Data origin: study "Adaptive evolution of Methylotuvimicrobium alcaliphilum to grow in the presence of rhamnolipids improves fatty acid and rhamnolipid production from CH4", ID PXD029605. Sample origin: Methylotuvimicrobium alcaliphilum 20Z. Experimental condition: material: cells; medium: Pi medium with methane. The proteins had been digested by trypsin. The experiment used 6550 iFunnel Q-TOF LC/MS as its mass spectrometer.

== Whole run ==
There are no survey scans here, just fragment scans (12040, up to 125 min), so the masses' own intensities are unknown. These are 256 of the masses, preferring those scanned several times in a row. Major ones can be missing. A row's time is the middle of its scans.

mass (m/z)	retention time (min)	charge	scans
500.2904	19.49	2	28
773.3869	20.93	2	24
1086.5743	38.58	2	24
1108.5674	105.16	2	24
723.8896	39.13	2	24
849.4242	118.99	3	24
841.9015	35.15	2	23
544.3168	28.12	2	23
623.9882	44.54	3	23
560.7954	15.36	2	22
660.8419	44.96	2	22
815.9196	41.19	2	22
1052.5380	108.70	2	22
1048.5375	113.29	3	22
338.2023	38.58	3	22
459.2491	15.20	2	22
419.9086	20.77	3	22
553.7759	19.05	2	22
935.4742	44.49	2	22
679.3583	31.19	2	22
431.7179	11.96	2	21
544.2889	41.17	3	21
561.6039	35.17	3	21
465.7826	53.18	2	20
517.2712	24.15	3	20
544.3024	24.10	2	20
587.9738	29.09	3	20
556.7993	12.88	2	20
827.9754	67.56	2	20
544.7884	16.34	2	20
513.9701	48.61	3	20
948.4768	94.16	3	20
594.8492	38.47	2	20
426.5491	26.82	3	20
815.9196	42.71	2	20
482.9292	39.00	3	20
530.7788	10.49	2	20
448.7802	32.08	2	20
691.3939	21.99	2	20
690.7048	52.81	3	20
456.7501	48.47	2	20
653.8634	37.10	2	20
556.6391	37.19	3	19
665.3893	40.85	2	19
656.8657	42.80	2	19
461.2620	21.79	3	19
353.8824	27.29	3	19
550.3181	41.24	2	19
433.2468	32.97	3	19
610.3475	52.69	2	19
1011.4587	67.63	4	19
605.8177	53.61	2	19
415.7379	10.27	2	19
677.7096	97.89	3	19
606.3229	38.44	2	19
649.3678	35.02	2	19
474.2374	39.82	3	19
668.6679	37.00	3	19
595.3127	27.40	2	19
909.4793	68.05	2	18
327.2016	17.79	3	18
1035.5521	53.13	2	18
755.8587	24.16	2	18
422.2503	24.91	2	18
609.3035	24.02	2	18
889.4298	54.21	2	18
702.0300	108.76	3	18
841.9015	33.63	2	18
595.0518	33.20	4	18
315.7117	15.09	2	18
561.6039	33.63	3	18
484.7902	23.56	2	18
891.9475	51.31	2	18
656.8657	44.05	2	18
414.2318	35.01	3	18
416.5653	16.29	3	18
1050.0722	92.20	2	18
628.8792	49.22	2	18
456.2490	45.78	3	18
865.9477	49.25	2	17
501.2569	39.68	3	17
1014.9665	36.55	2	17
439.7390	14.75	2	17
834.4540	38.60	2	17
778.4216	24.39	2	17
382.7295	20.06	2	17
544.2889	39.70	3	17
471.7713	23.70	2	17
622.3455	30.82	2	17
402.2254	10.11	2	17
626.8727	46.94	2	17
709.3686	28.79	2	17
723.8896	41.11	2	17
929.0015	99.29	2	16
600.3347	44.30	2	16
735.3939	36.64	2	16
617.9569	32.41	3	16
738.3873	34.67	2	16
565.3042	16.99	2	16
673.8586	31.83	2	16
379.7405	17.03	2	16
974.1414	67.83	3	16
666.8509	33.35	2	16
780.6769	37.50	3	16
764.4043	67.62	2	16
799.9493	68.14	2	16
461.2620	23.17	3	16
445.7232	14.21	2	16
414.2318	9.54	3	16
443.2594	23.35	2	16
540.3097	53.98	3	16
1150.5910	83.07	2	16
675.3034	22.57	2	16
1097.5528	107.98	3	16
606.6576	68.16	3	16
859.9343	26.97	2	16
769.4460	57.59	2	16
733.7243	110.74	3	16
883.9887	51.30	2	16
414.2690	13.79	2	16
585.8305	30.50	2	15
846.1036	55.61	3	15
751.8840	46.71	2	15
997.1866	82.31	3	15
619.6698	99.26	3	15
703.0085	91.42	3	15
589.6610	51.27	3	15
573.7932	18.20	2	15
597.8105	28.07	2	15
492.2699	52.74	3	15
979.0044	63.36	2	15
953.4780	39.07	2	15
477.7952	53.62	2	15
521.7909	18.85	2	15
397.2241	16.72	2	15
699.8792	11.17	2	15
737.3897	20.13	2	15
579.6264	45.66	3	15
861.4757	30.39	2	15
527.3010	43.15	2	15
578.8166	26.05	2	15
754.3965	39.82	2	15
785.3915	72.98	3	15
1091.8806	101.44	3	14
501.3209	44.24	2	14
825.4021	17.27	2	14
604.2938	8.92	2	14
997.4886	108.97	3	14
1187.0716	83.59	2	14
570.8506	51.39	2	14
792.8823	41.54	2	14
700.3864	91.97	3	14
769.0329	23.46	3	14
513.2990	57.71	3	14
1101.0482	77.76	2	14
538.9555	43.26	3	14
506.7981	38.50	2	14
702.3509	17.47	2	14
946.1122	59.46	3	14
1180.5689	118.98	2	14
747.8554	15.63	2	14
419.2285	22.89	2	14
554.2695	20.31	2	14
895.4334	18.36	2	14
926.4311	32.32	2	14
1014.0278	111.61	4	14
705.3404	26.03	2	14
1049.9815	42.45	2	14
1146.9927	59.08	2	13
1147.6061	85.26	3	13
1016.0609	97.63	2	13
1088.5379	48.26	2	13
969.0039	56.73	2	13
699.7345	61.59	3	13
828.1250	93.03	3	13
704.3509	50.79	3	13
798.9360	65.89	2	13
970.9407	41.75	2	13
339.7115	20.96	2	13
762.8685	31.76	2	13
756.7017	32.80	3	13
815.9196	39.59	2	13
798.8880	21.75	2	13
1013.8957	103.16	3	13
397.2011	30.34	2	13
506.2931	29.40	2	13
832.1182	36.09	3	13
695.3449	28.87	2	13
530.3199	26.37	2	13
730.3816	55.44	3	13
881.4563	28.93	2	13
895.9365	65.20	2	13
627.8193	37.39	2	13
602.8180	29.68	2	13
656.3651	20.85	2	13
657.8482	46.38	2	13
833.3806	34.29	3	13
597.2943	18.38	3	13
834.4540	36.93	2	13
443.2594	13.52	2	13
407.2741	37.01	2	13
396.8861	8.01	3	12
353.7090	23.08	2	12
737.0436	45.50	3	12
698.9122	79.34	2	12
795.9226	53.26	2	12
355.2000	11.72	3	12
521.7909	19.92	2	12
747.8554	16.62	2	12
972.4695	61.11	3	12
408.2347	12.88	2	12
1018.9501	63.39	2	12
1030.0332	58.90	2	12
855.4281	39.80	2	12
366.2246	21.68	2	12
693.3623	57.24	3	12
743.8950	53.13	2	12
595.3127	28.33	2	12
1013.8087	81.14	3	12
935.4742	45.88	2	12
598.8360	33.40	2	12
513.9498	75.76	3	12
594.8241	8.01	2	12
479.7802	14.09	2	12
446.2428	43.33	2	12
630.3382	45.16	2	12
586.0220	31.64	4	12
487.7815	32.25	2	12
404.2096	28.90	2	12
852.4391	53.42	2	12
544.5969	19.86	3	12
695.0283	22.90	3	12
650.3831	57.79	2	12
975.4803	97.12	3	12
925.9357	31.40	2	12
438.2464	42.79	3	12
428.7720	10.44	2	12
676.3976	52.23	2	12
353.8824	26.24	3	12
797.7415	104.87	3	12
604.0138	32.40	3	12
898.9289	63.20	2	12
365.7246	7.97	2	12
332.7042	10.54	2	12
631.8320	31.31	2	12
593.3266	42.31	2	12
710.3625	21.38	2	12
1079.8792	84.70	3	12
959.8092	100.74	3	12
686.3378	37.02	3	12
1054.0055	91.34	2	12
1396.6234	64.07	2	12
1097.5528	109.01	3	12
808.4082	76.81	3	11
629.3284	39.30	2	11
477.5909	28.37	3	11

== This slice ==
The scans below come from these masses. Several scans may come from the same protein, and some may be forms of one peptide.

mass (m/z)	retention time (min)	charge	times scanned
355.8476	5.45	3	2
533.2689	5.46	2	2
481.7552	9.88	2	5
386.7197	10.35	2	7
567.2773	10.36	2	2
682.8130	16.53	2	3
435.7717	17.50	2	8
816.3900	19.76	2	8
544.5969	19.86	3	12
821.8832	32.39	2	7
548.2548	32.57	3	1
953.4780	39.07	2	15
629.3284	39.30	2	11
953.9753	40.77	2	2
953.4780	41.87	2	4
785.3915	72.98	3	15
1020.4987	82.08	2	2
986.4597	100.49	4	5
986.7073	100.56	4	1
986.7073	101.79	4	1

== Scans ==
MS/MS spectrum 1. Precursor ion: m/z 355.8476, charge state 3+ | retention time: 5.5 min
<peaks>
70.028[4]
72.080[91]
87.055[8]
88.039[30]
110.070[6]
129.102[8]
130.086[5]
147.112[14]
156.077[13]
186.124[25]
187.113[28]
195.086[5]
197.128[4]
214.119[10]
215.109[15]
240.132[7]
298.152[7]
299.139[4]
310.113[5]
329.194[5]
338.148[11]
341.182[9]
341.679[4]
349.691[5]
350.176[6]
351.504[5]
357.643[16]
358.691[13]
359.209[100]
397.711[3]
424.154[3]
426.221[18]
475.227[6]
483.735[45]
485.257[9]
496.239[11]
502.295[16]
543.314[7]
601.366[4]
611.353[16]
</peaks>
Peaks accounted for:
147.112	y1
543.314	y5
397.711	y7^2+
426.221	y8^2+
483.735	y9^2+
129.102	y1-H2O
130.086	y1-NH3
475.227	y9-NH3^2+
350.176	parent-NH3^3+
310.113	int. DGH
424.154	int. DGHN
72.080	immonium V
87.055	immonium N
88.039	immonium D
110.070	immonium H
Call: VDGHNPEAVK 0.99
Protein: Transketolase (tkt, G4T0K3)

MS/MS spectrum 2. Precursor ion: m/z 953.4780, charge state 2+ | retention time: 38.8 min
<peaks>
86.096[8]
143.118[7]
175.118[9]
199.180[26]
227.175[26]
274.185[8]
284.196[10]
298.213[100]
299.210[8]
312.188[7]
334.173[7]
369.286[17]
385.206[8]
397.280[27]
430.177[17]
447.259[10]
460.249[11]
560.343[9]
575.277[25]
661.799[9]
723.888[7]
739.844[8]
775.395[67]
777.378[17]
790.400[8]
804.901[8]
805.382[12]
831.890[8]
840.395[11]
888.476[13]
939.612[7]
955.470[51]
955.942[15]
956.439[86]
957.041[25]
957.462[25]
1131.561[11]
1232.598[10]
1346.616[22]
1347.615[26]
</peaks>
Peaks accounted for:
175.118	y1
274.185	y2
460.249	y4
575.277	y5
775.395	y7
888.476	y8
1346.616	y12
840.395	y15^2+
227.175	b2
298.213	b3
397.280	b4
560.343	b5
790.400	b7
1131.561	b10
831.890	y15-NH3^2+
199.180	a2
369.286	a4
284.196	int. IAV
334.173	int. AVY
447.259	int. IAVY
86.096	immonium L/I
1347.615	y12 isotope
Call: LIAVYDDNNISIDGEVR 0.99
Protein: Transketolase (tkt, G4T0K3)

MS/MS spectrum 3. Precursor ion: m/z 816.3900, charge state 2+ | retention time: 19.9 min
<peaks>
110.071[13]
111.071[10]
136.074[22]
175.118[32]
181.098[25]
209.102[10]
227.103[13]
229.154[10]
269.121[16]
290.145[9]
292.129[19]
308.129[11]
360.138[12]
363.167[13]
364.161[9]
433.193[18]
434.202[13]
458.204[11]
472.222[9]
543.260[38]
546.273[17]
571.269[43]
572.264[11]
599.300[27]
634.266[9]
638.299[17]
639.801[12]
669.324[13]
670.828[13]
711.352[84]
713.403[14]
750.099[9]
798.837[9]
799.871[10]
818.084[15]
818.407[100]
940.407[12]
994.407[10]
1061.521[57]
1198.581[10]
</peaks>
Peaks accounted for:
175.118	y1
1061.521	y9
1198.581	y10
670.828	y12^2+
292.129	b2
363.167	b3
434.202	b4
571.269	b5
818.407	y7-NH3
209.102	int. AH
227.103	int. PE
364.161	int. HPE
110.071	immonium H
136.074	immonium Y
Call: YQAAHPELAAEFER 0.90
Protein: Transketolase (tkt, G4T0K3)

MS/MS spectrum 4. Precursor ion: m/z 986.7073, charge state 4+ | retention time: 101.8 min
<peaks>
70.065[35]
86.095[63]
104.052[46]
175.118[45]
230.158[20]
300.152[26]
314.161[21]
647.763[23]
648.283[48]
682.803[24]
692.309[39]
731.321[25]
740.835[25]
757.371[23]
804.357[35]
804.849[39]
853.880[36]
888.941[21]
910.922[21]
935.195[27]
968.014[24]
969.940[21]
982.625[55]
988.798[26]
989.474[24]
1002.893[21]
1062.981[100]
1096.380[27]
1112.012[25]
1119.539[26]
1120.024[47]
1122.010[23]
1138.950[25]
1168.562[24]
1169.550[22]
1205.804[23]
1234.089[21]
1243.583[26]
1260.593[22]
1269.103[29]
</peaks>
Peaks accounted for:
175.118	y1
757.371	y6
969.940	y16^2+
1062.981	y17^2+
1269.103	y21^2+
692.309	b8
647.763	b14^2+
804.357	b17^2+
853.880	b18^2+
1260.593	y21-NH3^2+
731.321	b16-NH3^2+
300.152	int. ADI
70.065	immonium P
86.095	immonium L/I
104.052	immonium M
Call: ANSGHPGAPMGMADIAEVLWN(deam)DFLQHNPTNPNWANR 0.30 or ANSGHPGAPMGMADIAEVLWNDFLQHNPTN(deam)PNWANR 0.25 or ANSGHPGAPMGMADIAEVLWNDFLQHN(deam)PTNPNWANR 0.20
Positional isomers that this scan does not fully resolve.
Protein: Transketolase (tkt, G4T0K3), if the peptide is right

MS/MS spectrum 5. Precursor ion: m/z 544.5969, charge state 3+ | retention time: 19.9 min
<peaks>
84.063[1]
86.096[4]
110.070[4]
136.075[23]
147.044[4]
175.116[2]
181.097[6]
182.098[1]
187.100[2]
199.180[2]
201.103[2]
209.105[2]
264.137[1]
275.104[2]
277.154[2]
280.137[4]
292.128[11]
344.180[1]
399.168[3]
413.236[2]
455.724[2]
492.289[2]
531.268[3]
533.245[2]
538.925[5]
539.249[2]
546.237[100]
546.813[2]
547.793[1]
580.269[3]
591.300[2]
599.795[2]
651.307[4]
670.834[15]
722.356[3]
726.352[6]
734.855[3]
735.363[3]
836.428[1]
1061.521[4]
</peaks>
The same neutral mass as scan 3, in a different charge state and at about the same time. The peaks in common include that scan's b2, y1, y9 and y12^2+.
Peaks accounted for:
175.116	y1
580.269	y4
651.307	y5
722.356	y6
1061.521	y9
531.268	y9^2+
599.795	y10^2+
670.834	y12^2+
734.855	y13^2+
292.128	b2
455.724	b8^2+
726.352	y13-NH3^2+
275.104	b2-NH3
264.137	a2
538.925	parent-NH3^3+
280.137	int. AAH
86.096	immonium L/I
110.070	immonium H
136.075	immonium Y
735.363	y13^2+ isotope
Call: YQAAHPELAAEFER 0.99
Protein: Transketolase (tkt, G4T0K3)

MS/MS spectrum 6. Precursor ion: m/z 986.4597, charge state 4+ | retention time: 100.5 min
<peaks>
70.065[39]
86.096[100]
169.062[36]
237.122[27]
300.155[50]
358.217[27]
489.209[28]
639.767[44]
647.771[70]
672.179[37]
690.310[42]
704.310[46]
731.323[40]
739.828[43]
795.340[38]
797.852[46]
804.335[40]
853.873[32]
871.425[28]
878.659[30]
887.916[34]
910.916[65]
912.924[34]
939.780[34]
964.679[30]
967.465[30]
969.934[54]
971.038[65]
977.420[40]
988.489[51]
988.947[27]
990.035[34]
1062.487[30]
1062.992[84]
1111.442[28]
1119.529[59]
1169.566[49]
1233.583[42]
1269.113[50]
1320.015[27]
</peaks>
Peaks accounted for:
871.425	y7
1062.487	y17^2+
977.420	b11
489.209	b11^2+
647.771	b14^2+
704.310	b15^2+
739.828	b16^2+
853.873	b18^2+
169.062	b2-NH3
731.323	b16-NH3^2+
795.340	b17-H2O^2+
300.155	int. ADI
70.065	immonium P
86.096	immonium L/I
Call: ANSGHPGAPMGMADIAEVLWNDFLQHNPTNPNWANR 0.60
Protein: Transketolase (tkt, G4T0K3), if the peptide is right

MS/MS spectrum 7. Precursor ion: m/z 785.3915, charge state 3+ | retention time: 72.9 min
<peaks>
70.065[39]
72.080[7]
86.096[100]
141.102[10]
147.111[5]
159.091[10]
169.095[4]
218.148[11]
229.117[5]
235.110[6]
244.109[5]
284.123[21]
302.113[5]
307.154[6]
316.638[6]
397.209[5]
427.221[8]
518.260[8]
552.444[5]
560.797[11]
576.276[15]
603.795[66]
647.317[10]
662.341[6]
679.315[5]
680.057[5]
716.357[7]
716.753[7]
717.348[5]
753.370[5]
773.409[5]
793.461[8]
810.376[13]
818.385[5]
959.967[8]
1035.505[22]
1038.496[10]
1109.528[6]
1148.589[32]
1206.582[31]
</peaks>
Peaks accounted for:
147.111	y1
218.148	y2
576.276	y5
647.317	y6
810.376	y7
1038.496	y9
1109.528	y10
1206.582	y11
603.795	y11^2+
662.341	b6
1035.505	b9
518.260	b9^2+
1148.589	b10
716.357	b13^2+
141.102	int. AP-CO
169.095	int. AP
229.117	int. DI
244.109	int. GW
284.123	int. PAD
302.113	int. WD
397.209	int. IPAD
70.065	immonium P
86.096	immonium L/I
159.091	immonium W
Call: IGWPHAPFEIPADIYAGWDAK 0.99
Protein: Transketolase (tkt, G4T0K3)

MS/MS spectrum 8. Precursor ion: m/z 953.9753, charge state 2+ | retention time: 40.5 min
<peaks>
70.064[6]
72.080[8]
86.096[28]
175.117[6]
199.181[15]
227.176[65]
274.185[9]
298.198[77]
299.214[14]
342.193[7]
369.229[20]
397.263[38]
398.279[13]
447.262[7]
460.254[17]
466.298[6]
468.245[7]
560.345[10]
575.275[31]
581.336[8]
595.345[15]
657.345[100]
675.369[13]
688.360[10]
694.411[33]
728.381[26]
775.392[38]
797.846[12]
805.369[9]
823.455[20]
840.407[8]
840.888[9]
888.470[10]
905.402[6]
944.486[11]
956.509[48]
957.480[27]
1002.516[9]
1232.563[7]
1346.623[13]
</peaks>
Peaks accounted for:
175.117	y1
274.185	y2
460.254	y4
575.275	y5
688.360	y6
775.392	y7
888.470	y8
1002.516	y9
1346.623	y12
840.407	y15^2+
227.176	b2
560.345	b5
675.369	b6
199.181	a2
944.486	parent-H2O^2+
447.262	int. IAVY
72.080	immonium V
86.096	immonium L/I
Call: LIAVYDDNNISIDGEVR at M+1 0.50 or LIAVYDDN(deam)NISIDGEVR 0.40
The extra dalton could be deamidation or an isotope peak.
Protein: Transketolase (tkt, G4T0K3)

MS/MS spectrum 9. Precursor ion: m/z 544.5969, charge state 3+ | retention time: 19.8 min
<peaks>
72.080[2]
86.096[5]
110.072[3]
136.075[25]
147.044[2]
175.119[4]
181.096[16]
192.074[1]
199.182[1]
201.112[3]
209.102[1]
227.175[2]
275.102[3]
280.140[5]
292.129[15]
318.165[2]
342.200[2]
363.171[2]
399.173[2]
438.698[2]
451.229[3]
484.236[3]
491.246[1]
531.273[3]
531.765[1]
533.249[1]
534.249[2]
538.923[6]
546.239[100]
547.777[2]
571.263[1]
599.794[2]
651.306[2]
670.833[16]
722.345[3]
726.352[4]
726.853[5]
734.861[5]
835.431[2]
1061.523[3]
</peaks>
The same precursor as scan 5 and at about the same time. The peaks in common include that scan's y1, y5, y6, y9, y9^2+, y10^2+, y12^2+ and y13^2+.
Peaks accounted for:
175.119	y1
451.229	y3
651.306	y5
722.345	y6
835.431	y7
1061.523	y9
531.273	y9^2+
599.794	y10^2+
670.833	y12^2+
734.861	y13^2+
292.129	b2
363.171	b3
571.263	b5
491.246	b9^2+
726.352	y13-NH3^2+
275.102	b2-NH3
538.923	parent-NH3^3+
209.102	int. AH
280.140	int. AAH
86.096	immonium L/I
110.072	immonium H
136.075	immonium Y
726.853	y13-NH3^2+ isotope
Call: YQAAHPELAAEFER 0.99
Protein: Transketolase (tkt, G4T0K3)

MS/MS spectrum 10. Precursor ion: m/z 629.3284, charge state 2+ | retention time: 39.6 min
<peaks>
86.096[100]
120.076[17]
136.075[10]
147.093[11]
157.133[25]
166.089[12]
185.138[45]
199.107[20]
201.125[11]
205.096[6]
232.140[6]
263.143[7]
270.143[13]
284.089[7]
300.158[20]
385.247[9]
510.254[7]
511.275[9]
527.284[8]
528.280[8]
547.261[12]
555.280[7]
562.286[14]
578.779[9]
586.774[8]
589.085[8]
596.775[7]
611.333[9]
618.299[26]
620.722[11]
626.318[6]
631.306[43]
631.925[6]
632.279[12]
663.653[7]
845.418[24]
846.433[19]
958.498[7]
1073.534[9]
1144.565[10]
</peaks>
Peaks accounted for:
232.140	y2
547.261	y4
618.299	y5
845.418	y7
958.498	y8
1073.534	y9
1144.565	y10
300.158	b3
527.284	b5
510.254	b5-NH3
157.133	a2
86.096	immonium L/I
Call: IADINLAEWGR 0.99
Protein: Adenosylhomocysteinase (ahcY, G4SUH2)

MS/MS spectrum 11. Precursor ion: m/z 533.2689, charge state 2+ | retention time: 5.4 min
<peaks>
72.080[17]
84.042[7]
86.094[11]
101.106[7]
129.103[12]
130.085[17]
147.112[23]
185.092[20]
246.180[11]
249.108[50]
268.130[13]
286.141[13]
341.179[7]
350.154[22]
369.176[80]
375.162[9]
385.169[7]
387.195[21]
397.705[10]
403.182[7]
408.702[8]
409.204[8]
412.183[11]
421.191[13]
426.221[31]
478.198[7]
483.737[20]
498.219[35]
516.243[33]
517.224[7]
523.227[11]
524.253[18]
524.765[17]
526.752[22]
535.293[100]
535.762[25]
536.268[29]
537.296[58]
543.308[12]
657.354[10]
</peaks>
The same neutral mass as scan 1, in a different charge state and at about the same time. Shared peaks include that scan's y1, y5, y7^2+, y8^2+ and y9^2+.
Peaks accounted for:
147.112	y1
246.180	y2
543.308	y5
657.354	y6
397.705	y7^2+
426.221	y8^2+
483.737	y9^2+
523.227	b5
375.162	b7^2+
129.103	y1-H2O
130.085	y1-NH3
524.765	parent-NH3^2+
412.183	int. NPEA
72.080	immonium V
101.106	immonium K
Call: VDGHNPEAVK 0.99
Protein: Transketolase (tkt, G4T0K3)

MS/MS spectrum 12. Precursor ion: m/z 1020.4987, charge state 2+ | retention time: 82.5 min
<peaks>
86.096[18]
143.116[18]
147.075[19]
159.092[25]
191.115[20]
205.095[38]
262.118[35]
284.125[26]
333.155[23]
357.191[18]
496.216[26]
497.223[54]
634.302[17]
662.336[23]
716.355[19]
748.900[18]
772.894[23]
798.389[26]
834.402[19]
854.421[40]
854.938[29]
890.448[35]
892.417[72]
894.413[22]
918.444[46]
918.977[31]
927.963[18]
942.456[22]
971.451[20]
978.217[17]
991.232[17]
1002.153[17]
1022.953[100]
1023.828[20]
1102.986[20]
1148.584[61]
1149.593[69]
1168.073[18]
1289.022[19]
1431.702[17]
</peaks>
Relative to scan 7, this peptide measures about 314.17 Da lighter. Recurring here: scan 7's b6, b10 and b13^2+. Moved by the same mass: scan 7's y6 to 333.155 (y3 here), y7 to 496.216 (y4 here), y11 to 892.417 (y8 here).
Peaks accounted for:
205.095	y1
262.118	y2
333.155	y3
496.216	y4
892.417	y8
357.191	b3
662.336	b6
1148.584	b10
1431.702	b13
716.355	b13^2+
772.894	b14^2+
854.421	b15^2+
918.444	b17^2+
143.116	a2
284.125	int. PAD
86.096	immonium L/I
159.092	immonium W
1149.593	b10 isotope
Call: IGWPHAPFEIPADIYAGW 0.90
Protein: Transketolase (tkt, G4T0K3)

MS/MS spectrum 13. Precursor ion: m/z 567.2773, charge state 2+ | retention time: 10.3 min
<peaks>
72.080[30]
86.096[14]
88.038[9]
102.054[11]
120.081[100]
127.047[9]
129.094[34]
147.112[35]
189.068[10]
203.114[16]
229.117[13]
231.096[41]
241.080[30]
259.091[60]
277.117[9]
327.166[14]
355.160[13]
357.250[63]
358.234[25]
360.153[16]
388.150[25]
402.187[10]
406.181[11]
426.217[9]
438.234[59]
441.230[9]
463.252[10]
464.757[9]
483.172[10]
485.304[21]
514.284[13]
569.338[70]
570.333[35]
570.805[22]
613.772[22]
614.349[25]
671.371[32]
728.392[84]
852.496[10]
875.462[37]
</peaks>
Peaks accounted for:
147.112	y1
357.250	y3
485.304	y4
614.349	y5
671.371	y6
728.392	y7
875.462	y8
438.234	y8^2+
259.091	b2
241.080	b2-H2O
388.150	b3-H2O
102.054	a1
231.096	a2
277.117	int. EF
355.160	int. EQP
86.096	immonium L/I
120.081	immonium F
Call: EEFGGEQPLK 0.99
Protein: Adenosylhomocysteinase (ahcY, G4SUH2)

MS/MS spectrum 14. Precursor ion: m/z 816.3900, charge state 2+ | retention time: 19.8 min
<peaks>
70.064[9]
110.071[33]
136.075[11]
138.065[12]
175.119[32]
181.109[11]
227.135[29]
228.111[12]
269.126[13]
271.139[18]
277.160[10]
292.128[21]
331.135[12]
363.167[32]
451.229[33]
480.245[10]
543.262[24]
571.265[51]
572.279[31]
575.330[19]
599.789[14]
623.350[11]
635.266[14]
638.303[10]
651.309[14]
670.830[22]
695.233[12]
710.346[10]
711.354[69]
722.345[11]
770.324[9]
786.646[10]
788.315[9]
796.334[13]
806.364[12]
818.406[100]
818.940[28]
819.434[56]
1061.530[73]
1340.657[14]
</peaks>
The same precursor as scan 3 and at about the same time. Recurring here: scan 3's b2, b3, b5, y1, y9 and y12^2+.
Peaks accounted for:
175.119	y1
451.229	y3
651.309	y5
722.345	y6
1061.530	y9
599.789	y10^2+
1340.657	y12
670.830	y12^2+
292.128	b2
363.167	b3
571.265	b5
818.406	y7-NH3
271.139	int. QAA
70.064	immonium P
110.071	immonium H
136.075	immonium Y
Call: YQAAHPELAAEFER 0.99
Protein: Transketolase (tkt, G4T0K3)

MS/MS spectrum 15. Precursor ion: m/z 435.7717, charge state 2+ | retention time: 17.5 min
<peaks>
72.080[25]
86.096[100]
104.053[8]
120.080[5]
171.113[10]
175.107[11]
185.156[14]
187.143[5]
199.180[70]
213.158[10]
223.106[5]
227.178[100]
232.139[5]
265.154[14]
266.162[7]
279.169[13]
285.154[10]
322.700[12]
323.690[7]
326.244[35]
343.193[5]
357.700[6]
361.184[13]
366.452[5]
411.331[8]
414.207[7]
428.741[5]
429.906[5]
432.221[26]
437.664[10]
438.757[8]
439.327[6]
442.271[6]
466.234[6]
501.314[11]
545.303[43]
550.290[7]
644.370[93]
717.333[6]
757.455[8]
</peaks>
Peaks accounted for:
232.139	y2
361.184	y3
432.221	y4
545.303	y5
644.370	y6
757.455	y7
227.178	b2
326.244	b3
439.327	b4
414.207	y4-H2O
199.180	a2
411.331	a4
213.158	int. IV
72.080	immonium V
86.096	immonium L/I
Call: LIVLAEGR 0.99
Protein: Adenosylhomocysteinase (ahcY, G4SUH2)

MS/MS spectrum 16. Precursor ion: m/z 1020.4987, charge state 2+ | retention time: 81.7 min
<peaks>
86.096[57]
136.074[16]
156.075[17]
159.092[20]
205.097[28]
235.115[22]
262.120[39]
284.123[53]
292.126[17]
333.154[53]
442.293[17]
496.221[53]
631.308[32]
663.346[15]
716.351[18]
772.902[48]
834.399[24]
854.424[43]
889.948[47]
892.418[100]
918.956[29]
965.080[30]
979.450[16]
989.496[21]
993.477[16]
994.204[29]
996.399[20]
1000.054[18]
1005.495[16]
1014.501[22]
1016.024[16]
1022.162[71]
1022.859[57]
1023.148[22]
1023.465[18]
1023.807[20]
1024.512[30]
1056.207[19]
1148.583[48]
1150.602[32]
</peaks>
Same precursor as scan 12. The peaks in common include that scan's b13^2+, b14^2+, b15^2+, y1, y2, y3, y4 and y8.
Peaks accounted for:
205.097	y1
262.120	y2
333.154	y3
496.221	y4
892.418	y8
1005.495	y9
1148.583	b10
716.351	b13^2+
772.902	b14^2+
854.424	b15^2+
889.948	b16^2+
284.123	int. PAD
631.308	int. PADIYA
86.096	immonium L/I
136.074	immonium Y
159.092	immonium W
Call: IGWPHAPFEIPADIYAGW 0.90
Protein: Transketolase (tkt, G4T0K3)

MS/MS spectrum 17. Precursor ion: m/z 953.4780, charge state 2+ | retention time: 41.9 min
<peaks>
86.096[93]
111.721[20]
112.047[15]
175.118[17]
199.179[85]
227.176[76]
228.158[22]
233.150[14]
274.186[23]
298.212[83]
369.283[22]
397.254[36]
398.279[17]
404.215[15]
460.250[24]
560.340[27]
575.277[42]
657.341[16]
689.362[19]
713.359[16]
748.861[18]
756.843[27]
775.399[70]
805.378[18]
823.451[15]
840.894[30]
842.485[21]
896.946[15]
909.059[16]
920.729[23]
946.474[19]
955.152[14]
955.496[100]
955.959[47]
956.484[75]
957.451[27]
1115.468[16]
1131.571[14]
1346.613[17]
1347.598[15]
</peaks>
Same precursor as scan 2, but 3 min later. Recurring here: scan 2's b5, b10, y1, y2, y4, y5, y7 and y12.
Peaks accounted for:
175.118	y1
274.186	y2
460.250	y4
575.277	y5
775.399	y7
1346.613	y12
896.946	y16^2+
227.176	b2
298.212	b3
560.340	b5
1131.571	b10
199.179	a2
86.096	immonium L/I
Call: LIAVYDDNNISIDGEVR 0.99
Protein: Transketolase (tkt, G4T0K3)

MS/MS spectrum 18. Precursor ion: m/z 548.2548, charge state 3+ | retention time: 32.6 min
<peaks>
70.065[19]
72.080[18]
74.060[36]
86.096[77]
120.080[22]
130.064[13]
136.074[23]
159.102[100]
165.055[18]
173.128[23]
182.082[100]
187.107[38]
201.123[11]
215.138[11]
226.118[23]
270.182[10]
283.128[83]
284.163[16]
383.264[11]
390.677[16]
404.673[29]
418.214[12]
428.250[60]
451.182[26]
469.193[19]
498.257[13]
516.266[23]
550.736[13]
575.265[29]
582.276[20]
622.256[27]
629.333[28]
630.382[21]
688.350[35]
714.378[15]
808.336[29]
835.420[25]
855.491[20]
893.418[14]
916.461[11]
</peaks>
Peaks accounted for:
74.060	y1^2+
575.265	y5
688.350	y6
835.420	y7
418.214	y7^2+
622.256	b7
808.336	b8
404.673	b8^2+
70.065	immonium P
86.096	immonium L/I
120.080	immonium F
Call: GHGDTPGWFLDDTPK 0.90
Protein: Transketolase (tkt, G4T0K3)

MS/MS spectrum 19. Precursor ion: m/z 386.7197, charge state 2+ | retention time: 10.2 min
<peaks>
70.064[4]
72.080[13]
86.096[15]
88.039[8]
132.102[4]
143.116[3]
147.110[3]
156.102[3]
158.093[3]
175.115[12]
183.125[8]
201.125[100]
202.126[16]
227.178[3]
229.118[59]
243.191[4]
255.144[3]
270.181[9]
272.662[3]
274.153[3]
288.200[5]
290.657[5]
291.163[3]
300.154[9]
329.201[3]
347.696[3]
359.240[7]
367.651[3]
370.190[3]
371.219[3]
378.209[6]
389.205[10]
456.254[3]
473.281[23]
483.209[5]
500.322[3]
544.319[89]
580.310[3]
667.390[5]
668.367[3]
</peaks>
Peaks accounted for:
288.200	y2
359.240	y3
473.281	y4
544.319	y5
272.662	y5^2+
329.201	y6^2+
229.118	b2
300.154	b3
158.093	y1-NH3
456.254	y4-NH3
580.310	b6-H2O
88.039	a1
201.125	a2
378.209	parent-NH3^2+
86.096	immonium L/I
202.126	a2 isotope
Call: DLANAIR 0.98
Protein: Transketolase (tkt, G4T0K3)

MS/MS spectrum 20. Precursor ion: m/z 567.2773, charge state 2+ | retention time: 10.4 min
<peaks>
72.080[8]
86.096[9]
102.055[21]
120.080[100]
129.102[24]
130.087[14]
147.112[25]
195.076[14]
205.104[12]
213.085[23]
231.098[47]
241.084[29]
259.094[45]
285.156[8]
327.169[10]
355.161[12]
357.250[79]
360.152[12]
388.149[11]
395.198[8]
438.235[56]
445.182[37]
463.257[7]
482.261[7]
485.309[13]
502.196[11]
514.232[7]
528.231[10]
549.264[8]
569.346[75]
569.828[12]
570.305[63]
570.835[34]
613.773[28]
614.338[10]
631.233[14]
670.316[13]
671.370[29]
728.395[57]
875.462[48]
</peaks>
The same precursor as scan 13 and at about the same time. Recurring here: scan 13's b2, y1, y3, y4, y6, y7, y8 and y8^2+.
Peaks accounted for:
147.112	y1
357.250	y3
485.309	y4
671.370	y6
728.395	y7
875.462	y8
438.235	y8^2+
259.094	b2
129.102	y1-H2O
130.087	y1-NH3
241.084	b2-H2O
388.149	b3-H2O
502.196	b5-H2O
631.233	b6-H2O
102.055	a1
231.098	a2
355.161	int. EQP
86.096	immonium L/I
120.080	immonium F
Call: EEFGGEQPLK 0.99
Protein: Adenosylhomocysteinase (ahcY, G4SUH2)

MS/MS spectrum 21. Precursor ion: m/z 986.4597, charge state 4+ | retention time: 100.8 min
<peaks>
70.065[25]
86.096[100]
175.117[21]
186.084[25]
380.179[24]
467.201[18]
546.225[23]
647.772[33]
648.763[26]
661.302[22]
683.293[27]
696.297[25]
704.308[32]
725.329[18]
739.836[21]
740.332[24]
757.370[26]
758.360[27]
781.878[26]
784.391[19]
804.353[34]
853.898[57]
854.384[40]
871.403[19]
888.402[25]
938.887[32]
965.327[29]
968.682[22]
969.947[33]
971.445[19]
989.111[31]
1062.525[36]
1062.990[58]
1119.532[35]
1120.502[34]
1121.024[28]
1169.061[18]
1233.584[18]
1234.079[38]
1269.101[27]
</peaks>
Peaks accounted for:
175.117	y1
757.370	y6
871.403	y7
186.084	b2
467.201	b5
647.772	b14^2+
704.308	b15^2+
739.836	b16^2+
804.353	b17^2+
853.898	b18^2+
854.384	y7-NH3
546.225	b12-NH3^2+
70.065	immonium P
86.096	immonium L/I
740.332	b16^2+ isotope
Call: ANSGHPGAPMGMADIAEVLWNDFLQHNPTNPNWANR 0.90
Protein: Transketolase (tkt, G4T0K3)

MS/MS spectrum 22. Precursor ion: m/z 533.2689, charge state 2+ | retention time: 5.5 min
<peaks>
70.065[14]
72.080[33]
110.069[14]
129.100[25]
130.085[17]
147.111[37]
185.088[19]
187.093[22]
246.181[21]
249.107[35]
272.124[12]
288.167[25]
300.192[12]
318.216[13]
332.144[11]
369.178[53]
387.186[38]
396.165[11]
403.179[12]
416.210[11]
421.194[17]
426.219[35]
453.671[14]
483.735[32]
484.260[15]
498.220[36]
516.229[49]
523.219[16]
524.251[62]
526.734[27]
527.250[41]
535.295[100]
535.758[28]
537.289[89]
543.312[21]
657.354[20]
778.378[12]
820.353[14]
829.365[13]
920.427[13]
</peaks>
The same precursor as scan 11 and at about the same time. The peaks in common include scan 11's b5, y1, y2, y5, y6, y8^2+ and y9^2+.
Peaks accounted for:
147.111	y1
246.181	y2
543.312	y5
657.354	y6
426.219	y8^2+
483.735	y9^2+
272.124	b3
523.219	b5
820.353	b8
130.085	y1-NH3
300.192	y3-NH3
70.065	immonium P
72.080	immonium V
110.069	immonium H
Call: VDGHNPEAVK 0.99
Protein: Transketolase (tkt, G4T0K3)

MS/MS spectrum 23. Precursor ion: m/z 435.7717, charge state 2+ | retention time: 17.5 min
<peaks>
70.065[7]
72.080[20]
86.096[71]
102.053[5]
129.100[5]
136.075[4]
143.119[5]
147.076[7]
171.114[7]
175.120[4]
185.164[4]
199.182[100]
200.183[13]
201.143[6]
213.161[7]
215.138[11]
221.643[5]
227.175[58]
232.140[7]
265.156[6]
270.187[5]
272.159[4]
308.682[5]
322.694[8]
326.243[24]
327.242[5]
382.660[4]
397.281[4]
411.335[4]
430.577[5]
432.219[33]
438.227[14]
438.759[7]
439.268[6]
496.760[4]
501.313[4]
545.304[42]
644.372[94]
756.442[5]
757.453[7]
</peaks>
Same precursor as scan 15 and at about the same time. Shared peaks include scan 15's b2, b3, y2, y4, y5, y6 and y7.
Peaks accounted for:
175.120	y1
232.140	y2
432.219	y4
545.304	y5
644.372	y6
757.453	y7
227.175	b2
326.243	b3
199.182	a2
185.164	int. IV-CO
213.161	int. IV
397.281	int. IVLA
72.080	immonium V
86.096	immonium L/I
Call: LIVLAEGR 0.99
Protein: Adenosylhomocysteinase (ahcY, G4SUH2)

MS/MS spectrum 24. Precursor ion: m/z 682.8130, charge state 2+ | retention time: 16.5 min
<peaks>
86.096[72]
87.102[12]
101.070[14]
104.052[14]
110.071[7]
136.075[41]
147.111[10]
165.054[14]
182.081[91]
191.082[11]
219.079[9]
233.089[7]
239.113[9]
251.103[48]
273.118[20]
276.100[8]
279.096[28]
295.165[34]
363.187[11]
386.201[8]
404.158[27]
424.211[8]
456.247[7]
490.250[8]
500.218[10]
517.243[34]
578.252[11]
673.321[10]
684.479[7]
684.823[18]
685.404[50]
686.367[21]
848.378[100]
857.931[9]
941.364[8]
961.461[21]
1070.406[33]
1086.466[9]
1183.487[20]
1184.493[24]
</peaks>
Peaks accounted for:
147.111	y1
363.187	y3
848.378	y7
961.461	y8
219.079	b2
276.100	b3
404.158	b4
517.243	b5
500.218	b5-NH3
191.082	a2
273.118	int. SGQ
386.201	int. SGQL
86.096	immonium L/I
101.070	immonium Q
104.052	immonium M
Call: MSGQLPSDWSEK 0.90
Protein: Transketolase (tkt, G4T0K3)

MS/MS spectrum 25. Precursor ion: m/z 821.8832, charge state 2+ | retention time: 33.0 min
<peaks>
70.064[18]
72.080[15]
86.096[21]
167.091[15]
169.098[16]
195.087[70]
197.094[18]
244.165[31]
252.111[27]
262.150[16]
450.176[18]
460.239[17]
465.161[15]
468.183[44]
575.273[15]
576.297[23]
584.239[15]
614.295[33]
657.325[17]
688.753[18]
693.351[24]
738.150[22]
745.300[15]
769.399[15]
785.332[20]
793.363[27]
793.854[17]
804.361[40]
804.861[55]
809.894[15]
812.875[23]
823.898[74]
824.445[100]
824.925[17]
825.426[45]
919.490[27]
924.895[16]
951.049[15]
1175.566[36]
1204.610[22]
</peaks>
Peaks accounted for:
244.165	y2
460.239	y4
575.273	y5
1175.566	y10
793.363	y14^2+
195.087	b2
252.111	b3
468.183	b5
450.176	b5-H2O
167.091	a2
812.875	parent-H2O^2+
70.064	immonium P
86.096	immonium L/I
Call: GHGDTPGWFLDDTPK 0.90
Protein: Transketolase (tkt, G4T0K3)

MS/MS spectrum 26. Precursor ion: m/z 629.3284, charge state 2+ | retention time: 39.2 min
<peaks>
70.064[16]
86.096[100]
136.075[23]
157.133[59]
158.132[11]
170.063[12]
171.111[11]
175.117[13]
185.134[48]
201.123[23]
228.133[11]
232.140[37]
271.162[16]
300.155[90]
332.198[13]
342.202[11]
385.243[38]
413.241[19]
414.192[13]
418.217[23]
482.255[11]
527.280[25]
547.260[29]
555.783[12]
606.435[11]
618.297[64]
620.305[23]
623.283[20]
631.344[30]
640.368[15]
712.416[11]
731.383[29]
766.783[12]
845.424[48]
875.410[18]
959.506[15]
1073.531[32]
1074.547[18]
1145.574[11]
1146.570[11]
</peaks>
Same precursor as scan 10 and at about the same time. The peaks in common include that scan's b3, b5, y2, y4, y5, y7 and y9.
Peaks accounted for:
175.117	y1
232.140	y2
418.217	y3
547.260	y4
618.297	y5
731.383	y6
845.424	y7
1073.531	y9
300.155	b3
413.241	b4
527.280	b5
640.368	b6
157.133	a2
385.243	a4
228.133	int. IN
86.096	immonium L/I
Call: IADINLAEWGR 0.99
Protein: Adenosylhomocysteinase (ahcY, G4SUH2)

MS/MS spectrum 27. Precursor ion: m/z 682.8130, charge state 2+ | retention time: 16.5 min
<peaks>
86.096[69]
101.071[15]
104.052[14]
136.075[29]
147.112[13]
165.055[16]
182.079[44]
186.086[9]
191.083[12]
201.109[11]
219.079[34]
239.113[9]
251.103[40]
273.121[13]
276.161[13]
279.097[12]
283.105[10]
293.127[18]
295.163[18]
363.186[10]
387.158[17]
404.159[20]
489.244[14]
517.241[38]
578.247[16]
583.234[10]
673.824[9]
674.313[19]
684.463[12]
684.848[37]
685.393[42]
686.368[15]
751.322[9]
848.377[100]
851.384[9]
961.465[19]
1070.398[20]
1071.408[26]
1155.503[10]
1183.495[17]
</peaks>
Same precursor as scan 24 and at about the same time. The peaks in common include scan 24's b2, b4, b5, y1, y3, y7 and y8.
Peaks accounted for:
147.112	y1
363.186	y3
751.322	y6
848.377	y7
961.465	y8
219.079	b2
404.159	b4
517.241	b5
191.083	a2
489.244	a5
186.086	int. GQ
86.096	immonium L/I
101.071	immonium Q
104.052	immonium M
Call: MSGQLPSDWSEK 0.90
Protein: Transketolase (tkt, G4T0K3)

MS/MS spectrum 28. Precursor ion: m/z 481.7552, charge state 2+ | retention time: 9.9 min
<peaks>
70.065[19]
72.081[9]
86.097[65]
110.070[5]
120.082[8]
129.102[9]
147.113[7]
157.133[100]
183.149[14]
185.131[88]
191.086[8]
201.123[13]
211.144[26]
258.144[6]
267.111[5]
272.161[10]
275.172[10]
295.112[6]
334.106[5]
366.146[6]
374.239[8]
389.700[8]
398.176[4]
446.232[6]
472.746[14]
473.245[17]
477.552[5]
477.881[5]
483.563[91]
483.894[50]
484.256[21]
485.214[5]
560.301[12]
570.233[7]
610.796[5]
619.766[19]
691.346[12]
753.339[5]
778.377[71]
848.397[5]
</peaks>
Peaks accounted for:
147.113	y1
275.172	y2
374.239	y3
560.301	y5
691.346	y6
778.377	y7
446.232	y8^2+
185.131	b2
272.161	b3
129.102	y1-H2O
258.144	y2-NH3
157.133	a2
472.746	parent-H2O^2+
473.245	parent-NH3^2+
201.123	int. LS
334.106	int. SMD
72.081	immonium V
86.097	immonium L/I
Call: ALSMDAVQK 0.90
Protein: Transketolase (tkt, G4T0K3)

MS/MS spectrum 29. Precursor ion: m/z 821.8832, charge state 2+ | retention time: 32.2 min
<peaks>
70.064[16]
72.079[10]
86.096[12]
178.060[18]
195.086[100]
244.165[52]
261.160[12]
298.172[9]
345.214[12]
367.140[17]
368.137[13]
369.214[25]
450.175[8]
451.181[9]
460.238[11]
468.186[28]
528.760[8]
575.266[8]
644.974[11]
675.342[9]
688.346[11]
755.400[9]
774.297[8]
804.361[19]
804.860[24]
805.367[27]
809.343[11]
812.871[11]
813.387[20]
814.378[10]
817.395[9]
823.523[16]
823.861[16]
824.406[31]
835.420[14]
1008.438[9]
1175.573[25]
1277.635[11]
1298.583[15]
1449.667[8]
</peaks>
The same precursor as scan 25. Recurring here: scan 25's b2, b5, y2, y4, y5 and y10.
Peaks accounted for:
244.165	y2
345.214	y3
460.238	y4
575.266	y5
688.346	y6
835.420	y7
1175.573	y10
195.086	b2
367.140	b4
468.186	b5
817.395	y7-H2O
450.175	b5-H2O
812.871	parent-H2O^2+
261.160	int. FL
70.064	immonium P
86.096	immonium L/I
Call: GHGDTPGWFLDDTPK 0.90
Protein: Transketolase (tkt, G4T0K3)

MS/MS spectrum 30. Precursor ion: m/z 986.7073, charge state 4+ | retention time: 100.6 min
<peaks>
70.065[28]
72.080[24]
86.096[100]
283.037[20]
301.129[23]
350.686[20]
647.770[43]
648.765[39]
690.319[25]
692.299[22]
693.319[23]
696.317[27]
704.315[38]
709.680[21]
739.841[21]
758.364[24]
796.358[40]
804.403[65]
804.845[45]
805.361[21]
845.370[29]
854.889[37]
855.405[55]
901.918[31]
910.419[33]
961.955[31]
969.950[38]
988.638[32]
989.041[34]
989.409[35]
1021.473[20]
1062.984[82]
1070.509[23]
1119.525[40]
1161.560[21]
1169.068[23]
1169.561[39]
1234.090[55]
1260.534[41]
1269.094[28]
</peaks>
Peaks accounted for:
758.364	y6
1070.509	y9
855.405	y14^2+
969.950	y16^2+
1062.984	y17^2+
1119.525	y18^2+
1169.068	y19^2+
1269.094	y21^2+
692.299	b8
647.770	b14^2+
704.315	b15^2+
739.841	b16^2+
910.419	b19^2+
845.370	b18-NH3^2+
901.918	b19-NH3^2+
301.129	int. WN
70.065	immonium P
72.080	immonium V
86.096	immonium L/I
1169.561	y19^2+ isotope
Call: ANSGHPGAPMGMADIAEVLWNDFLQHNPTNPN(deam)WANR 0.45 or ANSGHPGAPMGMADIAEVLWNDFLQHNPTNPNWAN(deam)R 0.40
Positional isomers that this scan does not fully resolve.
Protein: Transketolase (tkt, G4T0K3)

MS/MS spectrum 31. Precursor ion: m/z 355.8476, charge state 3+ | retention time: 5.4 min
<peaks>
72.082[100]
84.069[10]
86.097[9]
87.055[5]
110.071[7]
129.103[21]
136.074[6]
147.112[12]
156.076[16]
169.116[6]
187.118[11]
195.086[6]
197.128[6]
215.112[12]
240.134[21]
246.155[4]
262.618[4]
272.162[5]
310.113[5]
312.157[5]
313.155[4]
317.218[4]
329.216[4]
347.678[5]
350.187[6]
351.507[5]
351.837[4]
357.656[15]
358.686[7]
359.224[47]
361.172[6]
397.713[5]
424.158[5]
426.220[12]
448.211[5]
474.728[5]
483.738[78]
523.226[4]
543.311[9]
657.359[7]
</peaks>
The same precursor as scan 1 and at about the same time. Shared peaks include scan 1's y1, y5, y7^2+, y8^2+ and y9^2+.
Peaks accounted for:
147.112	y1
317.218	y3
543.311	y5
272.162	y5^2+
657.359	y6
397.713	y7^2+
426.220	y8^2+
483.738	y9^2+
523.226	b5
129.103	y1-H2O
474.728	y9-H2O^2+
195.086	int. GH
310.113	int. DGH
424.158	int. DGHN
72.082	immonium V
87.055	immonium N
110.071	immonium H
Call: VDGHNPEAVK 0.99
Protein: Transketolase (tkt, G4T0K3)

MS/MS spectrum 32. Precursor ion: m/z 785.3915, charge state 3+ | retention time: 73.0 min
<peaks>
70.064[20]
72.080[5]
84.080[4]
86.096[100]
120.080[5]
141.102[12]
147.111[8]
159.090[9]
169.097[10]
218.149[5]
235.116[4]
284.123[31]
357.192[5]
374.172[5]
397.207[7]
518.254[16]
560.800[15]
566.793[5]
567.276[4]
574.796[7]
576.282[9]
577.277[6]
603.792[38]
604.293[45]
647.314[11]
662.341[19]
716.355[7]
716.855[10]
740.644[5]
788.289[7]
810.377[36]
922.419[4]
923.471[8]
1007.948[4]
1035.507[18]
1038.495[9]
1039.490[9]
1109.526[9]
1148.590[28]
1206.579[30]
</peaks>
Same precursor as scan 7 and at about the same time. The peaks in common include scan 7's y2, y5, y6, y7, y9, y10, y11 and y11^2+.
Peaks accounted for:
147.111	y1
218.149	y2
576.282	y5
647.314	y6
810.377	y7
923.471	y8
1038.495	y9
1109.526	y10
1206.579	y11
603.792	y11^2+
357.192	b3
662.341	b6
1035.507	b9
518.254	b9^2+
1148.590	b10
574.796	b10^2+
716.355	b13^2+
141.102	int. AP-CO
169.097	int. AP
284.123	int. PAD
374.172	int. PFE
397.207	int. IPAD
70.064	immonium P
84.080	immonium K-NH3
86.096	immonium L/I
120.080	immonium F
159.090	immonium W
604.293	y11^2+ isotope
716.855	b13^2+ isotope
1039.490	y9 isotope
Call: IGWPHAPFEIPADIYAGWDAK 0.99
Protein: Transketolase (tkt, G4T0K3)

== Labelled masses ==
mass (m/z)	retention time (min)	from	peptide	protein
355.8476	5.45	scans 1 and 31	VDGHNPEAVK	tkt
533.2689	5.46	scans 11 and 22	VDGHNPEAVK	tkt
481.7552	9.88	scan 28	ALSMDAVQK	tkt
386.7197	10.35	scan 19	DLANAIR	tkt
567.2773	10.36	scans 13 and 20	EEFGGEQPLK	ahcY
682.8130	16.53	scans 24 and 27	MSGQLPSDWSEK	tkt
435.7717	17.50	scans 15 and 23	LIVLAEGR	ahcY
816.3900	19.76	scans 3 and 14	YQAAHPELAAEFER	tkt
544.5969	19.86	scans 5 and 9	YQAAHPELAAEFER	tkt
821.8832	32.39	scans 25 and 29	GHGDTPGWFLDDTPK	tkt
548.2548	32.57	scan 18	GHGDTPGWFLDDTPK	tkt
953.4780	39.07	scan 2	LIAVYDDNNISIDGEVR	tkt
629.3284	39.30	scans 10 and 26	IADINLAEWGR	ahcY
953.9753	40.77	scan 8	LIAVYDDNNISIDGEVR at M+1 (uncertain)	tkt
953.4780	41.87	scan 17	LIAVYDDNNISIDGEVR	tkt
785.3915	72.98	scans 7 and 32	IGWPHAPFEIPADIYAGWDAK	tkt
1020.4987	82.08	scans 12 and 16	IGWPHAPFEIPADIYAGW	tkt
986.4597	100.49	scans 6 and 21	ANSGHPGAPMGMADIAEVLWNDFLQHNPTNPNWANR	tkt
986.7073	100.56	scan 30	ANSGHPGAPMGMADIAEVLWNDFLQHNPTNPN(deam)WANR (site uncertain)	tkt
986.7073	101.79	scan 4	ANSGHPGAPMGMADIAEVLWN(deam)DFLQHNPTNPNWANR (only a guess)	tkt, if the peptide is right

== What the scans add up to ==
- Scans 1, 2, 3, 5, 7, 8, 9, 11, 12, 14, 16, 17, 18, 19, 21, 22, 24, 25, 27, 28, 29, 30, 31 and 32: 10 peptides of Transketolase (tkt, G4T0K3). These scans cover residues 6-57, 178-209, 222-231, 283-303, 320-333 and 335-346 of its 670 residues. Scans 4 and 6 may belong here too.
- Scans 10, 13, 15, 20, 23 and 26: 3 peptides of Adenosylhomocysteinase (ahcY, G4SUH2). These scans cover residues 8-18, 36-45 and 334-341 of its 430 residues.